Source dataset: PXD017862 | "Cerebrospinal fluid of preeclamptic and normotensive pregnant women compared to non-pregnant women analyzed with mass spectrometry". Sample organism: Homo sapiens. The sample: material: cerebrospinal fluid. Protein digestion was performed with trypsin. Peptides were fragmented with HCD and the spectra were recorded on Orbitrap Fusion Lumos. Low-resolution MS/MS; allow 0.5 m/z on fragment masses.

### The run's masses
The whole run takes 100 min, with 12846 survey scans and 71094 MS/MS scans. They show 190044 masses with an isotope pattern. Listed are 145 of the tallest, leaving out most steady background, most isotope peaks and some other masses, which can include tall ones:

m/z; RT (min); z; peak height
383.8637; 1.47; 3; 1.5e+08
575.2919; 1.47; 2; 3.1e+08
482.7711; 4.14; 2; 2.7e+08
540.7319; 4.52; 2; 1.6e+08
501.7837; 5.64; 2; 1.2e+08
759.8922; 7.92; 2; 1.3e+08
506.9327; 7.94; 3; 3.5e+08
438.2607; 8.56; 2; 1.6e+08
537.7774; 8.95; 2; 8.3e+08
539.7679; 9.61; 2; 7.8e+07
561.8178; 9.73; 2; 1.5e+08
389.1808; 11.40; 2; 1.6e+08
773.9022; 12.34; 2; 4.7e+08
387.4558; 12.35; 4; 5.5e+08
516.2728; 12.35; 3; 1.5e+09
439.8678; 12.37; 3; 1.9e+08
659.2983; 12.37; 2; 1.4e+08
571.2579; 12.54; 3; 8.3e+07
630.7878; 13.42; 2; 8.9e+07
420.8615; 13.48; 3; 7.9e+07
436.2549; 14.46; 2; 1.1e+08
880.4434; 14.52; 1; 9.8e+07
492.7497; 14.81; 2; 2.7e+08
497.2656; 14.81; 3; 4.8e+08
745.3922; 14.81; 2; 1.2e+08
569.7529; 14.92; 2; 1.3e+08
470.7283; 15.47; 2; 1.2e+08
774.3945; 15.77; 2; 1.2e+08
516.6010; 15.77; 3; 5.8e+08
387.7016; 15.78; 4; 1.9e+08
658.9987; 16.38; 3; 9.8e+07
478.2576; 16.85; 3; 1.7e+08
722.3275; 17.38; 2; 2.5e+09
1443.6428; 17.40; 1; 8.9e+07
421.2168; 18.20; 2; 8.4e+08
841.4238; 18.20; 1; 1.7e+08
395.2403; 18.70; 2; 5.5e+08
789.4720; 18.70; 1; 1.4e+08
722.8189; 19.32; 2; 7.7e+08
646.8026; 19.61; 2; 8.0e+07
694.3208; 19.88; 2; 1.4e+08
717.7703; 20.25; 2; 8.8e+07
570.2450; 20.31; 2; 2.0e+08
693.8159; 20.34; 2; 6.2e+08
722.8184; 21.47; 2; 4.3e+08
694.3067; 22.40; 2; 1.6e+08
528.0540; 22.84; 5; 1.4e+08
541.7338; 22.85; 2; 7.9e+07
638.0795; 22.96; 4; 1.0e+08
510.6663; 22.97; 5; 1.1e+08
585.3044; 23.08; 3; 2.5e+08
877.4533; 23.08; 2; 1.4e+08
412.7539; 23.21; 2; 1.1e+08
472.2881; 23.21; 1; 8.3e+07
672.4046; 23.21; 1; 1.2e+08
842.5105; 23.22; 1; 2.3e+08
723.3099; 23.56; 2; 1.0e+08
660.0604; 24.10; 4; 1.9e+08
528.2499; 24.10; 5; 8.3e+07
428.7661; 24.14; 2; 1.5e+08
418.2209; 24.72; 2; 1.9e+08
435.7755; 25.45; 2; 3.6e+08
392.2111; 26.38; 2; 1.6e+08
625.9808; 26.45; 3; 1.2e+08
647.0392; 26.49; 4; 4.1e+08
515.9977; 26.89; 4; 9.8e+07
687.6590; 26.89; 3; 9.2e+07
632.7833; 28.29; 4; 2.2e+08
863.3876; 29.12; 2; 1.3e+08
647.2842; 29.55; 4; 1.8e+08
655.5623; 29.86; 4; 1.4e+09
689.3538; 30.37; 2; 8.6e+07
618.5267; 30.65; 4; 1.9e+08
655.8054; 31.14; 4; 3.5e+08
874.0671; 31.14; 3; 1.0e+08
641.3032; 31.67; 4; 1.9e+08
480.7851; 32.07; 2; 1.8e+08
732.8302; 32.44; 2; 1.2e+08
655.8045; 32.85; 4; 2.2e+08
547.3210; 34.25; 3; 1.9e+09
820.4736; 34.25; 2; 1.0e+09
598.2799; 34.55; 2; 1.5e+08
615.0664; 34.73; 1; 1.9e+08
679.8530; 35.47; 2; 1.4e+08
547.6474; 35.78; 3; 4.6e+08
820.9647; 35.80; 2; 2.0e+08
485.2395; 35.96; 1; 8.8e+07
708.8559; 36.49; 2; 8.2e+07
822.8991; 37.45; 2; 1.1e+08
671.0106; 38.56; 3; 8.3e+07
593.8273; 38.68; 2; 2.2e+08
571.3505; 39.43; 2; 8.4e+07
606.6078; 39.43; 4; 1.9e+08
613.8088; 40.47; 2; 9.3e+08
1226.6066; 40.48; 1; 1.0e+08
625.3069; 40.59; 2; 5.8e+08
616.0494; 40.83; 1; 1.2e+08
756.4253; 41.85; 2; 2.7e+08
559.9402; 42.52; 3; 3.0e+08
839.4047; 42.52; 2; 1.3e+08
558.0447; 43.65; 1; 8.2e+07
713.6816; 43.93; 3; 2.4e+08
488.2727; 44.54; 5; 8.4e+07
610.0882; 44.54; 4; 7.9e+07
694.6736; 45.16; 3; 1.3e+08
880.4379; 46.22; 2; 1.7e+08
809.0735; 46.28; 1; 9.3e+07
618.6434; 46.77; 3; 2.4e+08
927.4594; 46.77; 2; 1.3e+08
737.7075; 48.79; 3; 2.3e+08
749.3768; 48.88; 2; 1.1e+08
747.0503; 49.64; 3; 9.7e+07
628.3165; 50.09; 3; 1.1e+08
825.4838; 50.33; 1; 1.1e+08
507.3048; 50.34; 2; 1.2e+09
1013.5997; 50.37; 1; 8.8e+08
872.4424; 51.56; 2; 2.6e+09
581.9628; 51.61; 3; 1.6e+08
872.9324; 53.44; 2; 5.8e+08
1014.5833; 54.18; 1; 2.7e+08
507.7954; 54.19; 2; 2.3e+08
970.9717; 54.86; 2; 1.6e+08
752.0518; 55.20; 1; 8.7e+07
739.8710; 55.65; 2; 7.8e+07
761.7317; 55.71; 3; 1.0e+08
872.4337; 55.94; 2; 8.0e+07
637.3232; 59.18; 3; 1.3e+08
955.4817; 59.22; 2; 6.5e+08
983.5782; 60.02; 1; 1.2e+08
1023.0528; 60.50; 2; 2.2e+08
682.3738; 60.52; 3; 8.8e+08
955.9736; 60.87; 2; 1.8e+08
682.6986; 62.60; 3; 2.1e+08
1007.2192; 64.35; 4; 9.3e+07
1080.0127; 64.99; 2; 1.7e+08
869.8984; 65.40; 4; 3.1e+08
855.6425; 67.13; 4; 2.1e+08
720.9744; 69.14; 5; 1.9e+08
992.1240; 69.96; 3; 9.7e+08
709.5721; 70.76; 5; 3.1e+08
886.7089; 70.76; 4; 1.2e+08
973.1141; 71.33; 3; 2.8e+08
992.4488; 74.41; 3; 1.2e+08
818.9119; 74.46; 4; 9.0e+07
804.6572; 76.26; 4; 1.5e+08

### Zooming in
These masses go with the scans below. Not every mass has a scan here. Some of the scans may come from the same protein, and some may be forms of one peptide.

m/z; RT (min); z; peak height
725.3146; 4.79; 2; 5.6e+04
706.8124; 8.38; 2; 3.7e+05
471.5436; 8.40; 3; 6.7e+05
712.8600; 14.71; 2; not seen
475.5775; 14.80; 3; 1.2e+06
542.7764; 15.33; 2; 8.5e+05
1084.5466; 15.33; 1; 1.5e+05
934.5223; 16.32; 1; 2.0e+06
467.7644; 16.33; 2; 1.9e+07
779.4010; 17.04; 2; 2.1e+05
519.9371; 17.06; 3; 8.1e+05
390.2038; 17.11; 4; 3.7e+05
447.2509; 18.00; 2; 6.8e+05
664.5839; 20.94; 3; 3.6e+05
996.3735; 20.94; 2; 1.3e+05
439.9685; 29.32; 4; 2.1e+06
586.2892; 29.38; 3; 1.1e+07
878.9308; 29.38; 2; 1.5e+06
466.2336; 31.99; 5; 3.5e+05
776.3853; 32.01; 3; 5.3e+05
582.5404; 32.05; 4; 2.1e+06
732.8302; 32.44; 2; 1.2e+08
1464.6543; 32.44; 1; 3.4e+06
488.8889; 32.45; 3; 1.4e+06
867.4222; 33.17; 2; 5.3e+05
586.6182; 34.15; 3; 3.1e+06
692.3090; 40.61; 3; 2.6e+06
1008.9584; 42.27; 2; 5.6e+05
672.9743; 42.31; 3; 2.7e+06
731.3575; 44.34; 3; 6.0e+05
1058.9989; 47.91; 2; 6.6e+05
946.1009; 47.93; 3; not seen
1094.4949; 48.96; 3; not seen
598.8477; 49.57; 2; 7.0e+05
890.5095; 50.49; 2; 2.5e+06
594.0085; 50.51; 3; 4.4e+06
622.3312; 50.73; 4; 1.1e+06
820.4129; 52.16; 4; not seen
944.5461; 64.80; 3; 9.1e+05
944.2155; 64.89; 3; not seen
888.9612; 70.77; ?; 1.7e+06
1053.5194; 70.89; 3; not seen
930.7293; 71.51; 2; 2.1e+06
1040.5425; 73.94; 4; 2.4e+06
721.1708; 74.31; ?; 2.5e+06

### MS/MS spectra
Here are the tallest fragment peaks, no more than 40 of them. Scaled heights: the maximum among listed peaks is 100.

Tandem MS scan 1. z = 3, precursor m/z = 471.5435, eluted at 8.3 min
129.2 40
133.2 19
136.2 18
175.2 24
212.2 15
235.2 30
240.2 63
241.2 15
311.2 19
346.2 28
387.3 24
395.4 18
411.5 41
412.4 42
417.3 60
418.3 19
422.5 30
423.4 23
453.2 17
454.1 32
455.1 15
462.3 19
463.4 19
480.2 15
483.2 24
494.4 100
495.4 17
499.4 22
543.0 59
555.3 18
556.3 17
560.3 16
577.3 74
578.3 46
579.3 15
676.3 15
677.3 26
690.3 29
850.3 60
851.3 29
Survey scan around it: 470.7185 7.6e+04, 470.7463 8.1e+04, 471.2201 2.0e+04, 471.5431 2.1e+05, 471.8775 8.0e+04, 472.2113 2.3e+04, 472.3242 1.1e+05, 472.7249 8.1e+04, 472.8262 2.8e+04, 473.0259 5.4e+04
Peak annotations: y(1) +R 175.2; y(3) +NG 346.2; y(4) +A 417.3; y(5) +C(cam) 577.3; y(6) +I 690.3; y(7) +C(cam) 850.3; y(8)^2 +H 494.4; y(9)^2 +P 543.0; y(5)-NH3 560.3; b(3)-H2O 311.2; y(4) isotope 418.3; y(7) isotope 851.3
Potential peptides:
1. EQAPHC(cam)IC(cam)ANGR	99%

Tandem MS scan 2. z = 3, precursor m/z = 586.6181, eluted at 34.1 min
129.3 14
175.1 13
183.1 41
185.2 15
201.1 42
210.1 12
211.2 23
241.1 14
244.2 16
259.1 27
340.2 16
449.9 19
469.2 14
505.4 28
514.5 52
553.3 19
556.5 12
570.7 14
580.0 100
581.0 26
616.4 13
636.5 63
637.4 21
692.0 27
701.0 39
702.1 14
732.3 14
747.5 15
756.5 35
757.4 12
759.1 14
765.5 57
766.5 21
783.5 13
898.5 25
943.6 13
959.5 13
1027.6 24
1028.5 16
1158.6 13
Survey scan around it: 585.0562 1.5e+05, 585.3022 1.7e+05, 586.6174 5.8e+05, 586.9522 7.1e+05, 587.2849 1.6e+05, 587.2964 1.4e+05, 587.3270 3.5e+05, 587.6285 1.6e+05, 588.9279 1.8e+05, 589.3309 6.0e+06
Peak annotations: y(1) +R 175.1; y(4) +HKL 553.3; y(6) +TQ(deam) 783.5; y(7) +D 898.5; y(7)^2 449.9; y(8) +E 1027.6; y(8)^2 514.5; y(9) +M 1158.6; y(9)^2 580.0; y(10)^2 +L 636.5; y(11)^2 +E 701.0; y(12)^2 +E 765.5; b(4)^2 244.2; y(8)-H2O^2 505.4; y(11)-H2O^2 692.0; y(12)-H2O^2 756.5; b(2)-H2O 211.2; b(3)-H2O 340.2; b(4)-H2O 469.2; a(2) 201.1; y(8) isotope 1028.5
Potential peptides:
1. EVEELMEDTQ(deam)HKLR	95%

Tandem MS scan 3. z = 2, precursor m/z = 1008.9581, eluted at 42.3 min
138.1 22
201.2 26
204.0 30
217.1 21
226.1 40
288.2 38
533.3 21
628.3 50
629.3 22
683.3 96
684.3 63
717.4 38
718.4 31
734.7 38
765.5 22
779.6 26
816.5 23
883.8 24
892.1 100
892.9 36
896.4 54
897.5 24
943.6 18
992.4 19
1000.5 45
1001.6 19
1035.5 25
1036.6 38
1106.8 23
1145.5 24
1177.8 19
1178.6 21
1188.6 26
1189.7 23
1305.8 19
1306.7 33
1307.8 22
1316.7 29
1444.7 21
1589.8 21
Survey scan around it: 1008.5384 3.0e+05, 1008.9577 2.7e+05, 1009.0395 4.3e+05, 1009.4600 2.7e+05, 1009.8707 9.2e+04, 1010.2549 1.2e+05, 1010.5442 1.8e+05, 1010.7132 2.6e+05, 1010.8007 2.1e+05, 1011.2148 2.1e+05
Peak annotations: y(2) +LR 288.2; y(6) 628.3; y(7) +H 765.5; y(8) +M 896.4; y(10) +YE 1188.6; y(11) +Q 1316.7; y(12) +Q 1444.7; y(13)^2 +L 779.6; y(15)^2 +PQ 892.1; y(16)^2 +C 943.6; b(8) 992.4; b(2)-H2O 217.1; b(6)-H2O 683.3; y(6) isotope 629.3; y(8) isotope 897.5; y(10) isotope 1189.7
Potential peptides:
1. MCPQLQQYEMHGPEGLR	99%

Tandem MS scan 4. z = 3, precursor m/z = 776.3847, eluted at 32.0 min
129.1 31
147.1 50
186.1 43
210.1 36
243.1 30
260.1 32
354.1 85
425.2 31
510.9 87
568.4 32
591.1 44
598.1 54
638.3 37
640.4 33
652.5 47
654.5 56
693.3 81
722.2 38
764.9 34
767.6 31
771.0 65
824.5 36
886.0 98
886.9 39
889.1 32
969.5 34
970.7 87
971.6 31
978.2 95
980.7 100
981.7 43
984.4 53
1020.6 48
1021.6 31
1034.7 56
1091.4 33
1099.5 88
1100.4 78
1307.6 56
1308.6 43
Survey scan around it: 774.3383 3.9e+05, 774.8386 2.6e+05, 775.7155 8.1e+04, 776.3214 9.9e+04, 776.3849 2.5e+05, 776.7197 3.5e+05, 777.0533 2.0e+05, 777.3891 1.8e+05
Peak annotations: y(1) +K 147.1; y(2) +L 260.1; y(9) 1020.6; y(9)^2 510.9; y(13)^2 767.6; y(15)^2 +NE 889.1; y(16)^2 +Y 970.7; y(17)^3 +H 693.3; y(18)^3 +S 722.2; b(9)^2 598.1; b(10) +I 1307.6; b(10)^2 654.5; b(14)^2 886.0; b(14)^3 591.1; b(16)^2 +IA 978.2; b(16)^3 652.5; b(17)^2 +L 1034.7; b(18)^2 +L 1091.4; y(1)-H2O 129.1; y(9) isotope 1021.6; b(10) isotope 1308.6
Potential peptides:
1. YSHYNERDEIPHNDIALLK	99%

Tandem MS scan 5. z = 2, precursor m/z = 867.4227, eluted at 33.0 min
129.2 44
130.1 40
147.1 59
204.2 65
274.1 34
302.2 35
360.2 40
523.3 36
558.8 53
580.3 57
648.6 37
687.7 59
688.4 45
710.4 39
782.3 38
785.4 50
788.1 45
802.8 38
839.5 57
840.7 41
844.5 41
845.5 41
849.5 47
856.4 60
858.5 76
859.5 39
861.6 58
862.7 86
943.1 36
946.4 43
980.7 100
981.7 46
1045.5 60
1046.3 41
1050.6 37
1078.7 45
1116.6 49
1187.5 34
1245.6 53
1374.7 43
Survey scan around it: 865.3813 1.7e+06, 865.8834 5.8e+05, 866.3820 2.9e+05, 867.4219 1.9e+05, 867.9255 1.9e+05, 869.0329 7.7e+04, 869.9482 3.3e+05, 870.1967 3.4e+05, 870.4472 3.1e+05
Peak annotations: y(1) +K 147.1; y(4) +AAA 360.2; y(10) 1078.7; b(7) 785.4; b(9) +ME 1045.5; b(9)^2 523.3; b(10) +A 1116.6; b(11) +E 1245.6; b(12) +E 1374.7; y(1)-H2O 129.2; p-H2O^2 858.5; b(9) isotope 1046.3
Potential peptides:
1. LRSAVEEMEAEEAAAK	90%

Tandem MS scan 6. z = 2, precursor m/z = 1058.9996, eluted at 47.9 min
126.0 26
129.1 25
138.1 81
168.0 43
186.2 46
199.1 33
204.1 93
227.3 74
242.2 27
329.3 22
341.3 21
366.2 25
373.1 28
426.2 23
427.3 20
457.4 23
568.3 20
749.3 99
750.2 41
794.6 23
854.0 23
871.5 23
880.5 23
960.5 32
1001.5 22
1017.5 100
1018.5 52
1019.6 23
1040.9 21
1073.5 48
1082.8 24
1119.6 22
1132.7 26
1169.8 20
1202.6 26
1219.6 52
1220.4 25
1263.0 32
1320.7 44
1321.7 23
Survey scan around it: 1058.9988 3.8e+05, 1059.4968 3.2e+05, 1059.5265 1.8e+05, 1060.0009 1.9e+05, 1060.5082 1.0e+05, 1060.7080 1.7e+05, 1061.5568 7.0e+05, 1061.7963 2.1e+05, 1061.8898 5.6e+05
Peak annotations: y(6) 749.3; y(8) +PN 960.5; y(9) +G 1017.5; y(10) +D 1132.7; y(11) +S 1219.6; y(12) +T 1320.7; b(2) +LL 227.3; y(1)-H2O 129.1; y(11)-NH3 1202.6; b(8)-H2O 880.5; a(2) 199.1; y(6) isotope 750.2; y(9) isotope 1018.5; y(11) isotope 1220.4; y(12) isotope 1321.7
Potential peptides:
1. LLIQ(deam)AEQTSDGPNPC(cam)DMVK	45%
2. LLIQAEQ(deam)TSDGPNPC(cam)DMVK	25%
3. LLIQAEQTSDGPNPC(cam)DMVK via the M+1 peak	5%

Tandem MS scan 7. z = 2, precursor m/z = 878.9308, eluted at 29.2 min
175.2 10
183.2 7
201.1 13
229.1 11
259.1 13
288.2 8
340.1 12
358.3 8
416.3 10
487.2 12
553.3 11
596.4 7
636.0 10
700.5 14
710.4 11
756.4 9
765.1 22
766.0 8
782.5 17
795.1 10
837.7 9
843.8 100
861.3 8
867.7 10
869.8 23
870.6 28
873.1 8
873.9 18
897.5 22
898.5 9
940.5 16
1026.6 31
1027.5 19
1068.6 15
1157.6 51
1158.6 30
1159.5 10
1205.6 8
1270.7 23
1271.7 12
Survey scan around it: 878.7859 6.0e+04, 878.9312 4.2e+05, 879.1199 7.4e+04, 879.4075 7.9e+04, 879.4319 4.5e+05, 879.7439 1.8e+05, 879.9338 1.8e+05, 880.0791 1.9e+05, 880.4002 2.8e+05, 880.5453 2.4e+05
Against scan 2, this peptide measures about 0.99 Da lighter. Shared peaks include that scan's y(1), y(4), y(10)^2 and y(12)^2.
Peak annotations: y(1) +R 175.2; y(2) +L 288.2; y(3) +K 416.3; y(4) +H 553.3; y(6) +TQ 782.5; y(7) +D 897.5; y(8) +E 1026.6; y(9) +M 1157.6; y(10) +L 1270.7; y(10)^2 636.0; y(11)^2 +E 700.5; y(12)^2 +E 765.1; b(2) +EV 229.1; b(3) +E 358.3; b(4) +E 487.2; b(3)-H2O 340.1; a(2) 201.1; p-H2O^2 869.8; y(7) isotope 898.5; y(8) isotope 1027.5; y(9) isotope 1158.6; y(10) isotope 1271.7
Potential peptides:
1. EVEELMEDTQHKLR	99%

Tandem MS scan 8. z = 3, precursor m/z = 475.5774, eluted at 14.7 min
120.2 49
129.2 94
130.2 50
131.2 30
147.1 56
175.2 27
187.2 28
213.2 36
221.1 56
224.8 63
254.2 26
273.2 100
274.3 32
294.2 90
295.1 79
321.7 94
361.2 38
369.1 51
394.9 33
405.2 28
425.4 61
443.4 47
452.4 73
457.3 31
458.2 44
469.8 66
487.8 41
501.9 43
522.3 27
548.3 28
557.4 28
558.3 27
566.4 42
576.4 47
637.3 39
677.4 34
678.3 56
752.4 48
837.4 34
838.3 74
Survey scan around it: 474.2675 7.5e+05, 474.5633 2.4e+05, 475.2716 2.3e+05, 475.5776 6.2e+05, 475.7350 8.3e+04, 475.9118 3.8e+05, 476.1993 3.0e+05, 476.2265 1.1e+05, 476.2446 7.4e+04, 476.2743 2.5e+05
Peak annotations: y(1) +K 147.1; y(2) +F 294.2; y(4) +VE 522.3; y(5) +D 637.3; y(6) +D 752.4; y(7)^2 +P 425.4; b(5) 576.4; b(7)^2 +PD 394.9; b(8)^2 +D 452.4; b(9)^2 +V 501.9; b(10)^2 +E 566.4; y(1)-H2O 129.2; y(3)-H2O 405.2; b(10)-H2O^2 557.4; a(5) 548.3; p-H2O^3 469.8; immonium F 120.2
Potential peptides:
1. FRKGSPDDVEFK	99%

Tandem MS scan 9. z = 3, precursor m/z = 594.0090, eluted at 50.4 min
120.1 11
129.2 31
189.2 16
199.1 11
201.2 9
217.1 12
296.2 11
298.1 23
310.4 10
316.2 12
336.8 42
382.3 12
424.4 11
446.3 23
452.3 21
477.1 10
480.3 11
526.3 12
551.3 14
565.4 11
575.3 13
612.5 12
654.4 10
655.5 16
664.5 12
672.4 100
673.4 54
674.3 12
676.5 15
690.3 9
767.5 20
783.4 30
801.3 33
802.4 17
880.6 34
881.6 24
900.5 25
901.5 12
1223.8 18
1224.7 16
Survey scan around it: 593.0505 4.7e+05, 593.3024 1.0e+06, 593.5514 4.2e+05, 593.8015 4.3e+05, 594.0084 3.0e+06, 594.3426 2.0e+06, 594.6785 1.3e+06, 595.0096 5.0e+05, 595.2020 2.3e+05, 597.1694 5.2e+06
Peak annotations: y(4) 446.3; y(5) +E 575.3; y(6) +P 672.4; y(6)^2 336.8; y(7) +E 801.3; y(8) +V 900.5; y(11) +PLL 1223.8; y(11)^2 612.5; y(12)^2 +K 676.5; b(2) +DT 217.1; b(3) +V 316.2; b(6) +IKP 654.4; b(7) +L 767.5; b(8) +L 880.6; y(1)-H2O 129.2; y(7)-H2O 783.4; b(2)-H2O 199.1; b(3)-H2O 298.1; a(2) 189.2; y(6) isotope 673.4; y(7) isotope 802.4; b(8) isotope 881.6; y(8) isotope 901.5; y(11) isotope 1224.7
Potential peptides:
1. DTVIKPLLVEPEGLEK	99%

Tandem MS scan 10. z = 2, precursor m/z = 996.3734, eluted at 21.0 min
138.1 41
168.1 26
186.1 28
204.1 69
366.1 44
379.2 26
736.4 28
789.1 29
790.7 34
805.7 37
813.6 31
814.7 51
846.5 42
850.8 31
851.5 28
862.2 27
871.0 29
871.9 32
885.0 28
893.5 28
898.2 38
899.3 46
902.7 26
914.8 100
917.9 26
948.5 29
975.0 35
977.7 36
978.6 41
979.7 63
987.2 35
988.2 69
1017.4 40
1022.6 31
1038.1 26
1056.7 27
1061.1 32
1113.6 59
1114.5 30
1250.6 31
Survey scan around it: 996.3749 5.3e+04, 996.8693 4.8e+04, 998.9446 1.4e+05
Peak annotations: y(3) +CEK 379.2; y(9) 1056.7; y(10) +G 1113.6; y(11) +H 1250.6; y(17)^2 914.8; b(3) +YSD 366.1; a(8) 851.5; b(8)-NH3 or y(16)-H2O^2 862.2; p-H2O^2 987.2; y(10) isotope 1114.5
Potential peptides:
1. YSDASDCHGEDSQAFCEK	90%

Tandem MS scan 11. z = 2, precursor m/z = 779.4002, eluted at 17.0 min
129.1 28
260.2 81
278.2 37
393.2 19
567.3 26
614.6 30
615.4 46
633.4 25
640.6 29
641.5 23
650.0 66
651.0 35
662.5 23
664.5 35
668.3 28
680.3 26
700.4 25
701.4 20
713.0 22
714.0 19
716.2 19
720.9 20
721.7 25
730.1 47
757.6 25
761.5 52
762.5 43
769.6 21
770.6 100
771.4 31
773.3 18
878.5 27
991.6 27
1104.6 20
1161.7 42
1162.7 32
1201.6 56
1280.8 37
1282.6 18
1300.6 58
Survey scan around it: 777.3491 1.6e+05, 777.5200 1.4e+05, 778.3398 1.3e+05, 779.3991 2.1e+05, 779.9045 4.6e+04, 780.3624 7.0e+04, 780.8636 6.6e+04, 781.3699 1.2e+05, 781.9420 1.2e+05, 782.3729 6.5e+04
Peak annotations: y(2) +MK 278.2; y(3) +D 393.2; y(7) 878.5; y(8) +L 991.6; y(9) +L 1104.6; y(10) +G 1161.7; y(11)^2 +H 650.0; y(12)^2 +T 700.4; b(3) +TGT 260.2; b(6) +HGL 567.3; b(7) +L 680.3; b(12) 1280.8; y(1)-H2O 129.1; y(5)-H2O 633.4; b(7)-H2O 662.5; b(8)-H2O 761.5; p-H2O^2 770.6; y(10) isotope 1162.7
Potential peptides:
1. TGTHGLLVKQ(deam)EDMK	95%

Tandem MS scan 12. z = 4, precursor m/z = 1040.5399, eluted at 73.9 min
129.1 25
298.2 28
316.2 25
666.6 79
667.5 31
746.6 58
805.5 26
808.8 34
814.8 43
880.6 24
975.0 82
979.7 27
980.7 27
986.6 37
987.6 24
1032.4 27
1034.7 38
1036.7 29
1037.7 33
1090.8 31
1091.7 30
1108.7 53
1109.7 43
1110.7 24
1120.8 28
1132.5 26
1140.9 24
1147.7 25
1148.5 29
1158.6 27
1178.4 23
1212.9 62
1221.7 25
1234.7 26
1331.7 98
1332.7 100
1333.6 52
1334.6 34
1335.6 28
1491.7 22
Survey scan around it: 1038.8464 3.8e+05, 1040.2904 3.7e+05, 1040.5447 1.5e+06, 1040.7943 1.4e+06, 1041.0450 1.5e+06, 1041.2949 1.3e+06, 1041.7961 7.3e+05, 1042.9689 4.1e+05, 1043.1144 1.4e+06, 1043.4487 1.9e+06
Peak annotations: y(7) 805.5; y(11) 1147.7; y(12) +S 1234.7; y(13) +P 1331.7; y(13)^2 666.6; y(14) +C(cam) 1491.7; y(14)^2 746.6; b(3) +DTV 316.2; b(8) 880.6; b(9) +V 979.7; b(10) +E 1108.7; b(20)^2 1120.8; b(22)^3 +NS 814.8; y(1)-H2O 129.1; b(3)-H2O 298.2; y(10) or b(10)-H2O 1090.8; b(10) isotope 1109.7
Potential peptides:
1. DTVIKPLLVEPEGLEKETTFNSLLC(cam)PSGGEVSEELSLK via the M+1 peak	50%
2. DTVIKPLLVEPEGLEKETTFN(deam)SLLC(cam)PSGGEVSEELSLK	25%

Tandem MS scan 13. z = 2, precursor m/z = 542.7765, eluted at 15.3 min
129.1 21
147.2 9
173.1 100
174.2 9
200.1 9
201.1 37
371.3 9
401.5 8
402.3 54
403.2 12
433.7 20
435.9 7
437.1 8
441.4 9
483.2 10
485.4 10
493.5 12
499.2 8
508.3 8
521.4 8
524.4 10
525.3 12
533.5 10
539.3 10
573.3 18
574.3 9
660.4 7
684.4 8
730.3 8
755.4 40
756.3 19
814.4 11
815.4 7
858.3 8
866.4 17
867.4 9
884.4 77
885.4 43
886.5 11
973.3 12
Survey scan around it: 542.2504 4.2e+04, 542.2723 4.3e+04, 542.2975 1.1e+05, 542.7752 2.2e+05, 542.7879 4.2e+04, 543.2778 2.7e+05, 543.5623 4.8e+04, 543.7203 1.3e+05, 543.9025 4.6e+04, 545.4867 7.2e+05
Peak annotations: y(1) +K 147.2; y(4) +PGT 402.3; y(5) +H 539.3; y(7) +CL 755.4; y(8) +E 884.4; y(9)^2 +L 499.2; b(2) +SL 201.1; y(1)-H2O 129.1; y(8)-H2O 866.4; y(8)-H2O^2 433.7; a(2) 173.1; y(4) isotope 403.2; y(7) isotope 756.3; y(8) isotope 885.4
Potential peptides:
1. SLECLHPGTK	99%

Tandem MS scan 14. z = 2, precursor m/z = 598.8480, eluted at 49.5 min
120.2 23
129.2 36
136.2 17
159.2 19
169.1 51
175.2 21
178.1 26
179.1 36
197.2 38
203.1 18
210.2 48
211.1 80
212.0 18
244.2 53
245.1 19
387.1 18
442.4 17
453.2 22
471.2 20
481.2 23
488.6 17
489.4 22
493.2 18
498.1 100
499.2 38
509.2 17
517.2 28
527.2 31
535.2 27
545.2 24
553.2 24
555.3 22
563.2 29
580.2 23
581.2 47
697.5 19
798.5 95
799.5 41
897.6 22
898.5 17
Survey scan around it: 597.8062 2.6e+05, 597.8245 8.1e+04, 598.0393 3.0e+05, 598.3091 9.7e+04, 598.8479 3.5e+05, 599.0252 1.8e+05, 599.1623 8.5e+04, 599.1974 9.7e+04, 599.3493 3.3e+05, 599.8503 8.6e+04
Peak annotations: y(2) +PK 244.2; y(6) 697.5; y(7) +T 798.5; y(8) +V 897.6; y(9)^2 +P 498.1; y(10)^2 +D 555.3; b(2) +SD 203.1; y(1)-H2O 129.2; y(4)-NH3 453.2; a(2) 175.2; y(7) isotope 799.5
Potential peptides:
1. SDPVTLNLLPK	99%

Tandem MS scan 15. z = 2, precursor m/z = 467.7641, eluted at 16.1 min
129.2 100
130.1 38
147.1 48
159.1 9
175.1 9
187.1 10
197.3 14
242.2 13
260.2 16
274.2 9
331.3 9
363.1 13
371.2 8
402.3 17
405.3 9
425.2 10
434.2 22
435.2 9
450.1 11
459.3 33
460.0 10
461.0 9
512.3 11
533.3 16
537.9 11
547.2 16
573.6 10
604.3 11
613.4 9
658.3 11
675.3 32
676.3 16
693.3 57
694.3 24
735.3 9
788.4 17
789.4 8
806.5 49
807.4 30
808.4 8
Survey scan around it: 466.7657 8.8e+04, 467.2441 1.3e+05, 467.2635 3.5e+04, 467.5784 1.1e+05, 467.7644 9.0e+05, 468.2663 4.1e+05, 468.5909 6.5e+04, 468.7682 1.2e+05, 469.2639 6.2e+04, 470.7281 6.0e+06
Peak annotations: y(1) +K 147.1; y(2) +L 260.2; y(3) +A 331.3; y(5) +MA 533.3; y(6) +C(cam) 693.3; y(7) +L 806.5; b(2) +KL 242.2; b(5) +C(cam)MA 604.3; b(6) +A 675.3; b(7) +L 788.4; y(1)-H2O 129.2; b(6)-NH3 658.3; y(4) or b(3) 402.3; y(6) isotope 694.3; y(7) isotope 807.4
Potential peptides:
1. KLC(cam)MAALK	99%

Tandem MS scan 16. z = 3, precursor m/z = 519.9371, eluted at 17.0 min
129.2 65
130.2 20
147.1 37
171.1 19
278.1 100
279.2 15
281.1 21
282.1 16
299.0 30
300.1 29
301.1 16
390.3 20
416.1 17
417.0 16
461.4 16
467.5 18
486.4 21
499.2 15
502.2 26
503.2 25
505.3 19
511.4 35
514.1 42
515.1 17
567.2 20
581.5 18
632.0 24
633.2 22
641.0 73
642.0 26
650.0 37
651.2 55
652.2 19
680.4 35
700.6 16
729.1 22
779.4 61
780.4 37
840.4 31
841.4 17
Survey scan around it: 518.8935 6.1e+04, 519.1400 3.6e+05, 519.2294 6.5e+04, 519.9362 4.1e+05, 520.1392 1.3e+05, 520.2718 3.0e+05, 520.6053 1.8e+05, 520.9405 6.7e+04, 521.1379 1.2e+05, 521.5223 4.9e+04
Same neutral mass as scan 11, at another charge and at about the same time. Recurring here: that scan's b(6), b(7), y(2), y(11)^2 and y(12)^2.
Peak annotations: y(1) +K 147.1; y(2) +M 278.1; y(5) +Q(deam)ED 651.2; y(6) +K 779.4; y(10)^2 581.5; y(11)^2 +H 650.0; y(12)^2 +T 700.6; y(12)^3 467.5; y(13)^2 +G 729.1; y(13)^3 486.4; b(6) 567.2; b(7) +L 680.4; b(12)^2 641.0; y(1)-H2O 129.2; b(12)-H2O^2 632.0; b(8)^2 or y(6)^2 390.3; p-H2O^3 514.1; y(5) isotope 652.2; y(6) isotope 780.4
Potential peptides:
1. TGTHGLLVKQ(deam)EDMK	95%

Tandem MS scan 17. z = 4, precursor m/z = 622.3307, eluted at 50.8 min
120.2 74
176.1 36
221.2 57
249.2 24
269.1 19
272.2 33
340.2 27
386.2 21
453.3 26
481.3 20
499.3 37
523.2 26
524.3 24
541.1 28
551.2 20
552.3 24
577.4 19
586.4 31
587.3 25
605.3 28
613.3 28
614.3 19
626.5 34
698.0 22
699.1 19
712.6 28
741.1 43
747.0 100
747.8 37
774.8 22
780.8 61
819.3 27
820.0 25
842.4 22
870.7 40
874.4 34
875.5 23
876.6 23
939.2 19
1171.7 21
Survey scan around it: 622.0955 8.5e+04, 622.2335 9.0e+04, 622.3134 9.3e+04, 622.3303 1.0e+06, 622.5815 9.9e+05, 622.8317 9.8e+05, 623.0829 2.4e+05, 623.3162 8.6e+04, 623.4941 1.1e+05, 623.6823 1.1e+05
Peak annotations: y(2) +PR 272.2; y(3) +N 386.2; y(4) +L 499.3; y(5) +N 613.3; y(8) +SSS 874.4; y(11) +PSI 1171.7; y(11)^2 586.4; y(16)^2 870.7; y(17)^2 +H 939.2; y(17)^3 626.5; y(20)^3 +FTL 747.0; y(21)^3 +T 780.8; b(2) +FT 249.2; y(4)-H2O 481.3; y(11)-H2O^2 577.4; b(7)-H2O 842.4; a(2) 221.2; y(19)^3 or b(12)-H2O^2 698.0; immonium F 120.2; y(8) isotope 875.5
Potential peptides:
1. FTFTLHLETPKPSISSSNLNPR	99%

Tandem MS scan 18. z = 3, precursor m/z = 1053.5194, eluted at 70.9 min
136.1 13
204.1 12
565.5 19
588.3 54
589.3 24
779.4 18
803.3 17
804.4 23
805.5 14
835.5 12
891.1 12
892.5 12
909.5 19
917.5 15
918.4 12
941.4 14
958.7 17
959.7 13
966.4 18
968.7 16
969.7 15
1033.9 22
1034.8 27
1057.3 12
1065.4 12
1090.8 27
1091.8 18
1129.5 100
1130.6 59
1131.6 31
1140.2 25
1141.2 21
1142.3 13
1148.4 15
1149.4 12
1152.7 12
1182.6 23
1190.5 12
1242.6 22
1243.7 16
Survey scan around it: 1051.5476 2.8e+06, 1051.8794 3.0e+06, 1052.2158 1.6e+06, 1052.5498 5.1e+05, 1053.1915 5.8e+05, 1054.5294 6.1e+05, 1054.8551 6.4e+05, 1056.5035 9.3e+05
Peak annotations: no ion series assigned
Potential peptides: no peptide assigned

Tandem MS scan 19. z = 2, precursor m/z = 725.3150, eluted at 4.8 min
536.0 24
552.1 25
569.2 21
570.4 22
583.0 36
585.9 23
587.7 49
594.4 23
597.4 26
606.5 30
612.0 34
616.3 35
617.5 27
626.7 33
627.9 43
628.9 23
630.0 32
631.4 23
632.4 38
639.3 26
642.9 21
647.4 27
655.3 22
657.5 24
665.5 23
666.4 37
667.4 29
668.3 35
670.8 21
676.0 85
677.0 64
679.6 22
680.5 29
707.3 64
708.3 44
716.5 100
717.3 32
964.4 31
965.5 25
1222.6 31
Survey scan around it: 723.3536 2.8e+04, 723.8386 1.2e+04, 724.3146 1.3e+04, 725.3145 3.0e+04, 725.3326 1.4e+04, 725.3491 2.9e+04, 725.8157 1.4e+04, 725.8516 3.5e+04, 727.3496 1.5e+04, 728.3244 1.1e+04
Peak annotations: no ion series assigned
Potential peptides: no confident match

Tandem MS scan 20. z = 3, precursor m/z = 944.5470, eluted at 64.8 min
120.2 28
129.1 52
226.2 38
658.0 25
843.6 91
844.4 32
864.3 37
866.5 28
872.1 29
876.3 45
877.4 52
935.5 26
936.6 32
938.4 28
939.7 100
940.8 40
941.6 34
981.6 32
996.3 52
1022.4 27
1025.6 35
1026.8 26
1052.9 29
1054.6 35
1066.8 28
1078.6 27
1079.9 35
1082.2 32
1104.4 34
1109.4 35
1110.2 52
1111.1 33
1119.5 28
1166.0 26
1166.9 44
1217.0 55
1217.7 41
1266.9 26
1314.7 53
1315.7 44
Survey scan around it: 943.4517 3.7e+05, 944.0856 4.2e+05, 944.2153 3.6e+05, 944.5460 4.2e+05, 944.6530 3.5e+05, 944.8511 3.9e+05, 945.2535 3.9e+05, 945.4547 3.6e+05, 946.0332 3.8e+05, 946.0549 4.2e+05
Peak annotations: y(9) 1054.6; y(10) +Y 1217.7; y(11) +P 1314.7; y(11)^2 658.0; y(16)^2 939.7; y(20)^2 1166.0; y(21)^2 +T 1217.0; b(21)^2 1166.9; b(9)-H2O 935.5; b(17)-H2O^2 or b(9)-NH3 936.6; y(17)^2 or b(18)^2 996.3; y(18)^2 or b(19)^2 1052.9; y(19)^2 or b(20)^2 1109.4; p-H2O^3 938.4; y(11) isotope 1315.7
Potential peptides:
1. SDPVTLNLLPKLPKPYITINNLNPR via the M+1 peak	90%

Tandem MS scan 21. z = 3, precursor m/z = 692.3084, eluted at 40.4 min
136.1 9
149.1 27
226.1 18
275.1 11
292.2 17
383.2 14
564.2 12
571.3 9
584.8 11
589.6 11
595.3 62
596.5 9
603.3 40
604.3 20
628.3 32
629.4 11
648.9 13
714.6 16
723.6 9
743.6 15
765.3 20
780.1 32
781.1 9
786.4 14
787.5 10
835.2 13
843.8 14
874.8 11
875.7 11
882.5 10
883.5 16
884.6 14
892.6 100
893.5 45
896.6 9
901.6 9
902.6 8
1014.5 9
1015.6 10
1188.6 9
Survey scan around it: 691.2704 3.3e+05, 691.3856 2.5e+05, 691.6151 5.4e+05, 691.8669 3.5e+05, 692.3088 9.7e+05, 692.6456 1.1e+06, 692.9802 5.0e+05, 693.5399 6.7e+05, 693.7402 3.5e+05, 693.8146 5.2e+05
Peak annotations: y(5) 571.3; y(6) +G 628.3; y(7) +H 765.3; y(7)^2 383.2; y(8) +M 896.6; y(10) +YE 1188.6; y(12)^2 +Q(deam)Q 723.6; y(13)^2 +L 780.1; y(14)^2 +Q 843.8; y(15)^2 +P 892.6; y(16)^3 +C(cam) 648.9; b(2) +MC(cam) 292.2; y(15)-H2O^2 883.5; immonium Y 136.1; y(6) isotope 629.4
Potential peptides:
1. MC(cam)PQLQ(deam)QYEMHGPEGLR	20%
2. MC(cam)PQLQQ(deam)YEMHGPEGLR	20%

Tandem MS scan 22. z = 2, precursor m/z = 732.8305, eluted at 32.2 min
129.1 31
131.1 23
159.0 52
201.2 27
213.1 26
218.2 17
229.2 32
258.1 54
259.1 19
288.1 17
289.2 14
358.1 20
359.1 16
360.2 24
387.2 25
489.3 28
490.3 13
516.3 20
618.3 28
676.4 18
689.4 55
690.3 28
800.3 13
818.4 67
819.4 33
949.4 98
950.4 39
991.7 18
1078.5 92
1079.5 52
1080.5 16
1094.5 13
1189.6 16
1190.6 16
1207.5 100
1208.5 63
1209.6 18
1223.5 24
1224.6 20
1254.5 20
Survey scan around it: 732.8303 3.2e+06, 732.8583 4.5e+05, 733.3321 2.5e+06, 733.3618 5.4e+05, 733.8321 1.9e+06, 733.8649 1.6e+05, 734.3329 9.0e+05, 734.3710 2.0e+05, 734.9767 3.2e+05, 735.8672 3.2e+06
Relative to scan 5, this peptide measures about 269.18 Da lighter. Recurring here: scan 5's y(4) and y(10). Shifted by that mass: scan 5's b(7) to 516.3 (b(5) here).
Peak annotations: y(2) +AK 218.2; y(3) +A 289.2; y(4) +A 360.2; y(5) +E 489.3; y(6) +E 618.3; y(7) +A 689.4; y(8) +E 818.4; y(9) +M 949.4; y(10) +E 1078.5; y(11) +E 1207.5; b(2) +SA 159.0; b(3) +V 258.1; b(4) +E 387.2; b(5) +E 516.3; y(1)-H2O 129.1; y(2)-NH3 201.2; y(8)-H2O 800.3; y(11)-H2O 1189.6; a(2) 131.1; y(7) isotope 690.3; y(8) isotope 819.4; y(9) isotope 950.4; y(10) isotope 1079.5; y(11) isotope 1208.5
Potential peptides:
1. SAVEEMEAEEAAAK	99%

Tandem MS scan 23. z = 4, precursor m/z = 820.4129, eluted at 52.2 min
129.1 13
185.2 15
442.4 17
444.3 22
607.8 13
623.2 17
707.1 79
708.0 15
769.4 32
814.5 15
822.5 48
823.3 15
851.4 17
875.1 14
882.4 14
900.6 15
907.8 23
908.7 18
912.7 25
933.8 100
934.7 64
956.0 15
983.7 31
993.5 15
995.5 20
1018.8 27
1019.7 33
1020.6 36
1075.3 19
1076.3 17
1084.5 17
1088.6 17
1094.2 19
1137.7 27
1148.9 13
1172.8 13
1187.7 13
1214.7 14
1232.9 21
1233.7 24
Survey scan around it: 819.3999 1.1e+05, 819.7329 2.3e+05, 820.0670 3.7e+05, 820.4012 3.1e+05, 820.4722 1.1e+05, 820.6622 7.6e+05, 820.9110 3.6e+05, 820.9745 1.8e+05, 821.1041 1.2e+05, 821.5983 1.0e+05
Peak annotations: y(9) 1084.5; y(16)^3 623.2; y(17)^2 +V 983.7; y(20)^2 +FLA 1148.9; y(22)^3 +PA 822.5; y(23)^3 +S 851.4; y(24)^3 +A 875.1; y(26)^3 +LE 956.0; b(8) 814.5; b(14)^2 or y(12)^2 707.1; b(18)^2 or y(16)^2 933.8; b(22)-H2O^2 or y(10)-H2O 1137.7
Potential peptides:
1. VSVQLEASPAFLAVPVEKEQ(deam)APHC(cam)IC(cam)ANGR	45%
2. VSVQLEASPAFLAVPVEKEQAPHC(cam)IC(cam)AN(deam)GR	30%

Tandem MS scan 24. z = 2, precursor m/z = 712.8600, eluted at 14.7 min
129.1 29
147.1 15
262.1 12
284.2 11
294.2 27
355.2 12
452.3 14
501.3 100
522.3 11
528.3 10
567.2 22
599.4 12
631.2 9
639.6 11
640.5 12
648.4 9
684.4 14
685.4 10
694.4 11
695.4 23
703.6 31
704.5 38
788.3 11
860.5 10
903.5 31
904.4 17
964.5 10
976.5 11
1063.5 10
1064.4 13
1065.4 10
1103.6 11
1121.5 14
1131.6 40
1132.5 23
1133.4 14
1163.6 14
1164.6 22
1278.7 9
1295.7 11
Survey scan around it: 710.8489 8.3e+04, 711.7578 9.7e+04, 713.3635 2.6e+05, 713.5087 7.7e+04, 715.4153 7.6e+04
Same neutral mass as scan 8, in a different charge state and at about the same time. Shared peaks include that scan's b(8)^2, y(1), y(2) and y(4).
Peak annotations: y(1) +K 147.1; y(2) +F 294.2; y(4) +VE 522.3; y(10) 1121.5; y(11)^2 +R 639.6; b(7) 788.3; b(8) +D 903.5; b(8)^2 452.3; b(10) +VE 1131.6; b(11) +F 1278.7; y(1)-H2O 129.1; y(9)-NH3 976.5; y(10)-H2O or a(10) 1103.6; p-H2O^2 703.6; b(8) isotope 904.4; b(10) isotope 1132.5
Potential peptides:
1. FRKGSPDDVEFK	98%

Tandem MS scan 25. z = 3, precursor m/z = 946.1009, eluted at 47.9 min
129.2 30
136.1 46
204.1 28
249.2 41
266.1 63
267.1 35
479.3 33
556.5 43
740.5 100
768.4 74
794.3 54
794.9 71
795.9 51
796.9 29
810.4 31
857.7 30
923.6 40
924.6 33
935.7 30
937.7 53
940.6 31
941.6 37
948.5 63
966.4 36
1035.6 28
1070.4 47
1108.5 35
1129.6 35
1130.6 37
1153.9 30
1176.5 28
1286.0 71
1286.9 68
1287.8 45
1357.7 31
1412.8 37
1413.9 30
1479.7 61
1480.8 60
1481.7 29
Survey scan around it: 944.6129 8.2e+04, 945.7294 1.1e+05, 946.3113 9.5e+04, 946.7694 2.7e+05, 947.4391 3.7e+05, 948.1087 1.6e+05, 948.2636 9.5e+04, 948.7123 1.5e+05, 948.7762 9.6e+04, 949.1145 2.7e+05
Peak annotations: y(6) 810.4; y(7) +I 923.6; y(12) 1479.7; y(12)^2 740.5; y(15)^2 +YVE 935.7; y(18)^2 +FPT 1108.5; y(21)^2 +PQ(deam)E 1286.0; y(21)^3 857.7; b(2) +HQ 266.1; b(6) 768.4; b(8) +PT 966.4; b(9) +Y 1129.6; b(11) +VE 1357.7; y(1)-H2O 129.2; b(8)-H2O or b(16)-H2O^2 948.5; immonium Y 136.1; y(12) isotope 1480.8
Potential peptides:
1. HQPQ(deam)EFPTYVEPTNDEIC(cam)EAFRK	60%
2. HQ(deam)PQEFPTYVEPTNDEIC(cam)EAFRK	25%

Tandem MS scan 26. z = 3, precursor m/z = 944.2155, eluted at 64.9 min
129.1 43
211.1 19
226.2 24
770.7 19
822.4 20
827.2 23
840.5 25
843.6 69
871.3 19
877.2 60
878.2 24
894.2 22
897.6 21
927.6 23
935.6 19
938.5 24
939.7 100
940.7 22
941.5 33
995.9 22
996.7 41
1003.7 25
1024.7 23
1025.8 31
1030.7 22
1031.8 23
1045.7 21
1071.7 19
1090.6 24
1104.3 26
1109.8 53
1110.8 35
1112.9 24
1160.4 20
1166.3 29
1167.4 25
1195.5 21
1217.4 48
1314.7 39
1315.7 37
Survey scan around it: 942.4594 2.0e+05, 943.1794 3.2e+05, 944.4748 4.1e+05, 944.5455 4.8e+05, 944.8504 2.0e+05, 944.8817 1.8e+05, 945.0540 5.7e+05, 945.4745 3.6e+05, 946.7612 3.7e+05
Peak annotations: y(8) 941.5; y(11) +PYI 1314.7; y(13)^2 +PK 770.7; y(14)^2 +L 827.2; y(16)^2 +PK 939.7; y(20)^2 1166.3; y(23)^3 +PVT 877.2; b(9)-H2O 935.6; b(8)-H2O or y(7)-H2O 822.4; y(7) or b(8) 840.5; b(18)^2 or y(17)^2 995.9; y(19)^2 or b(20)^2 1109.8; p-H2O^3 938.5; y(11) isotope 1315.7
Potential peptides:
1. SDPVTLNLLPKLPKPYITINNLNPR	90%

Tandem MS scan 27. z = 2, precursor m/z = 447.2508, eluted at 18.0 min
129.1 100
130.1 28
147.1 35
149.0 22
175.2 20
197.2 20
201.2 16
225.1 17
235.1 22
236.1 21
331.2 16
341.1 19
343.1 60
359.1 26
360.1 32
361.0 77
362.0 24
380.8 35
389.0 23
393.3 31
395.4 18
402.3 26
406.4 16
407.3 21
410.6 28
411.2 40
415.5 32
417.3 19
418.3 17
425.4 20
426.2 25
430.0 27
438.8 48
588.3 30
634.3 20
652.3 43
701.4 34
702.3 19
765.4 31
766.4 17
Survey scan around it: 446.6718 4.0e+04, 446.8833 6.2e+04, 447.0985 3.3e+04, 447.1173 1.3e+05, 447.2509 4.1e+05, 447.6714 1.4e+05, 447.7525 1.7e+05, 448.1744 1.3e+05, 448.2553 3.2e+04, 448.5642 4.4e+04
Compared with scan 15, this peptide measures about 41.03 Da lighter. Shared peaks include that scan's y(1) and y(3). Shifted by that mass: that scan's b(6) to 634.3, y(6) to 652.3, y(7) to 765.4.
Peak annotations: y(1) +K 147.1; y(3) +AL 331.2; y(4) +A 402.3; y(6) +CM(ox) 652.3; y(7) +L 765.4; b(6) 634.3; y(1)-H2O 129.1; b(2)-NH3 225.1; y(7) isotope 766.4
Potential peptides:
1. KLCM(ox)AALK	99%

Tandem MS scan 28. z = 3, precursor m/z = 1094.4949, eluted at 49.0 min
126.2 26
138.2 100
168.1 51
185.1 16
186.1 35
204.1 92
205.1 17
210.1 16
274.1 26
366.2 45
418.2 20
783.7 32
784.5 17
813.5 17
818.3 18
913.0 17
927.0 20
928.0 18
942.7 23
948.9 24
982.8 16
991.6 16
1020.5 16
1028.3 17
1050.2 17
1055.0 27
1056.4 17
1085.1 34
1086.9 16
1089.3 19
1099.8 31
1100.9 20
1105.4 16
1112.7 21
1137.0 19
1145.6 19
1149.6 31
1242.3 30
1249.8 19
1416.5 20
Peak annotations: y(4) 418.2; y(4)^2 210.1; y(10) 1112.7; y(11) +H 1249.8; y(16)^2 927.0; y(17)^2 +E 991.6; y(18)^2 +E 1056.4; y(19)^2 +S 1099.8; y(21)^2 +WV 1242.3; y(24)^2 +GYQ 1416.5; b(2) +SP 185.1; b(13)^2 783.7; b(15)^2 +EE 913.0; y(17)-H2O^2 982.8
Potential peptides:
1. SPCYGYQWVSEEHEEAHHTAYLVFSPSK	90%

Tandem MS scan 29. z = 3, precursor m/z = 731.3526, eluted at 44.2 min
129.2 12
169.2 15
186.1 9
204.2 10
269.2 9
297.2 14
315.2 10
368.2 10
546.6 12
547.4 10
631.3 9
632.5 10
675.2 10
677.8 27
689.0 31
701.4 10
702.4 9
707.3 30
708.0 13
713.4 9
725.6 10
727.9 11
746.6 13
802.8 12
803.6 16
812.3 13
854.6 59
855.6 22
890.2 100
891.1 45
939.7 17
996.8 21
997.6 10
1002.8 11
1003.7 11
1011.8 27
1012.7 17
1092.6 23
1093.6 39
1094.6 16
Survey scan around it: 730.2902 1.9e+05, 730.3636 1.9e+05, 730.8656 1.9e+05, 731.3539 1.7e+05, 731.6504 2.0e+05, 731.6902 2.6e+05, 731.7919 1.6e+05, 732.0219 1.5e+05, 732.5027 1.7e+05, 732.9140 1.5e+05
Peak annotations: y(5) 675.2; y(11)^2 632.5; y(12)^2 +L 689.0; y(14)^2 +LD 802.8; y(15)^2 +C 854.6; y(16)^2 +A 890.2; y(17)^2 +V 939.7; y(18)^2 +N 996.8; b(3) +EAN 315.2; b(7) 701.4; b(12)^2 631.3; b(3)-H2O 297.2; y(13)^2 or y(6) 746.6; p-H2O^3 725.6
Potential peptides:
1. EANVACLDLGFQQGADTQRR	99%

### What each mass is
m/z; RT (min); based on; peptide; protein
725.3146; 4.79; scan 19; not assigned; -
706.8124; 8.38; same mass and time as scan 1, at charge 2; EQAPHC(cam)IC(cam)ANGR; A2M
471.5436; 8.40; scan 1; EQAPHC(cam)IC(cam)ANGR; A2M
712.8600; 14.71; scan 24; FRKGSPDDVEFK; SIRPA (or a close relative)
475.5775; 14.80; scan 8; FRKGSPDDVEFK; SIRPA (or a close relative)
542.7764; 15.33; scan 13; SLECLHPGTK; CFI
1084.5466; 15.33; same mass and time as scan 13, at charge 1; SLECLHPGTK; CFI
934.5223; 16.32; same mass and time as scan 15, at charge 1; KLC(cam)MAALK; GC
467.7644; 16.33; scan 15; KLC(cam)MAALK; GC
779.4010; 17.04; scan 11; TGTHGLLVKQ(deam)EDMK; A2M
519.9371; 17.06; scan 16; TGTHGLLVKQ(deam)EDMK; A2M
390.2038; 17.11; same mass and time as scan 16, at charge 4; TGTHGLLVKQ(deam)EDMK; A2M
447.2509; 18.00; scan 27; KLCM(ox)AALK; GC
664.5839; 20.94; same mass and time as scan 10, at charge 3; YSDASDCHGEDSQAFCEK; A2M
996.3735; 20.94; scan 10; YSDASDCHGEDSQAFCEK; A2M
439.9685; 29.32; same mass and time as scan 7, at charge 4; EVEELMEDTQHKLR; DKK3
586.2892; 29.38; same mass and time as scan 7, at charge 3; EVEELMEDTQHKLR; DKK3
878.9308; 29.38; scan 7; EVEELMEDTQHKLR; DKK3
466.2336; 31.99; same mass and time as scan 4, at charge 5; YSHYNERDEIPHNDIALLK; HABP2
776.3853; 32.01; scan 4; YSHYNERDEIPHNDIALLK; HABP2
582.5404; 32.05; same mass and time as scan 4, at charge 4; YSHYNERDEIPHNDIALLK; HABP2
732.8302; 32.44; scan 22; SAVEEMEAEEAAAK; DKK3
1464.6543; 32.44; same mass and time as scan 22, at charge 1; SAVEEMEAEEAAAK; DKK3
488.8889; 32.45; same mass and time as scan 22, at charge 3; SAVEEMEAEEAAAK; DKK3
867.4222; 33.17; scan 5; LRSAVEEMEAEEAAAK; DKK3
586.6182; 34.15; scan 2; EVEELMEDTQ(deam)HKLR; DKK3
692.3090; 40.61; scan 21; MC(cam)PQLQ(deam)QYEMHGPEGLR (only a guess); A2M, if the peptide is right
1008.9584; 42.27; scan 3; MCPQLQQYEMHGPEGLR; A2M
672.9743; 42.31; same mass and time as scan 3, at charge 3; MCPQLQQYEMHGPEGLR; A2M
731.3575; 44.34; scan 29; EANVACLDLGFQQGADTQRR; CFI
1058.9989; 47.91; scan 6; LLIQ(deam)AEQTSDGPNPC(cam)DMVK (only a guess); CACNA2D1, if the peptide is right
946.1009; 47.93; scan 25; HQPQ(deam)EFPTYVEPTNDEIC(cam)EAFRK (site uncertain); GC
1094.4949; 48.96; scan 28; SPCYGYQWVSEEHEEAHHTAYLVFSPSK; A2M
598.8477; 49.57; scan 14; SDPVTLNLLPK; PSG1 (or a close relative)
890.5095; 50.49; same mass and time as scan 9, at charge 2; DTVIKPLLVEPEGLEK; A2M
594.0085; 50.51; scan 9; DTVIKPLLVEPEGLEK; A2M
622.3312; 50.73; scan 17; FTFTLHLETPKPSISSSNLNPR; PSG1 (or a close relative)
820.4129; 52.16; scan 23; VSVQLEASPAFLAVPVEKEQ(deam)APHC(cam)IC(cam)ANGR (only a guess); A2M, if the peptide is right
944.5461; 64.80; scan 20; SDPVTLNLLPKLPKPYITINNLNPR via the M+1 peak; PSG1 (or a close relative)
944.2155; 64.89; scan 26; SDPVTLNLLPKLPKPYITINNLNPR; PSG1 (or a close relative)
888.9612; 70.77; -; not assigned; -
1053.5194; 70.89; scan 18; not assigned; -
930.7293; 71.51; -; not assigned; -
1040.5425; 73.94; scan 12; DTVIKPLLVEPEGLEKETTFNSLLC(cam)PSGGEVSEELSLK via the M+1 peak (uncertain); A2M, if the peptide is right
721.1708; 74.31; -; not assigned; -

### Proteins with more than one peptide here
- Scans 1, 3, 9, 10, 11, 16 and 28: 6 peptides of Alpha-2-macroglobulin (A2M, P01023). These scans cover residues 272-289, 429-456, 508-521, 688-704, 842-853 and 897-912 of its 1474 residues. Scans 12, 21 and 23 may belong here too.
- Scans 2, 5, 7 and 22: 3 peptides of Dickkopf-related protein 3 (DKK3, Q9UBP4). These scans cover residues 53-80 of its 350 residues.
- Scans 13 and 29: 2 peptides of Complement factor I (CFI, P05156). These scans cover residues 90-99 and 149-168 of its 583 residues.
- Scans 14, 17, 20 and 26: 3 peptides of Pregnancy-specific beta-1-glycoprotein 1 (PSG1, P11464). These scans cover residues 138-159 and 228-252 of its 419 residues. Each could also come from a close relative.
- Scans 15, 25 and 27: 2 peptides of Vitamin D-binding protein (GC, P02774). These scans cover residues 120-150 of its 474 residues.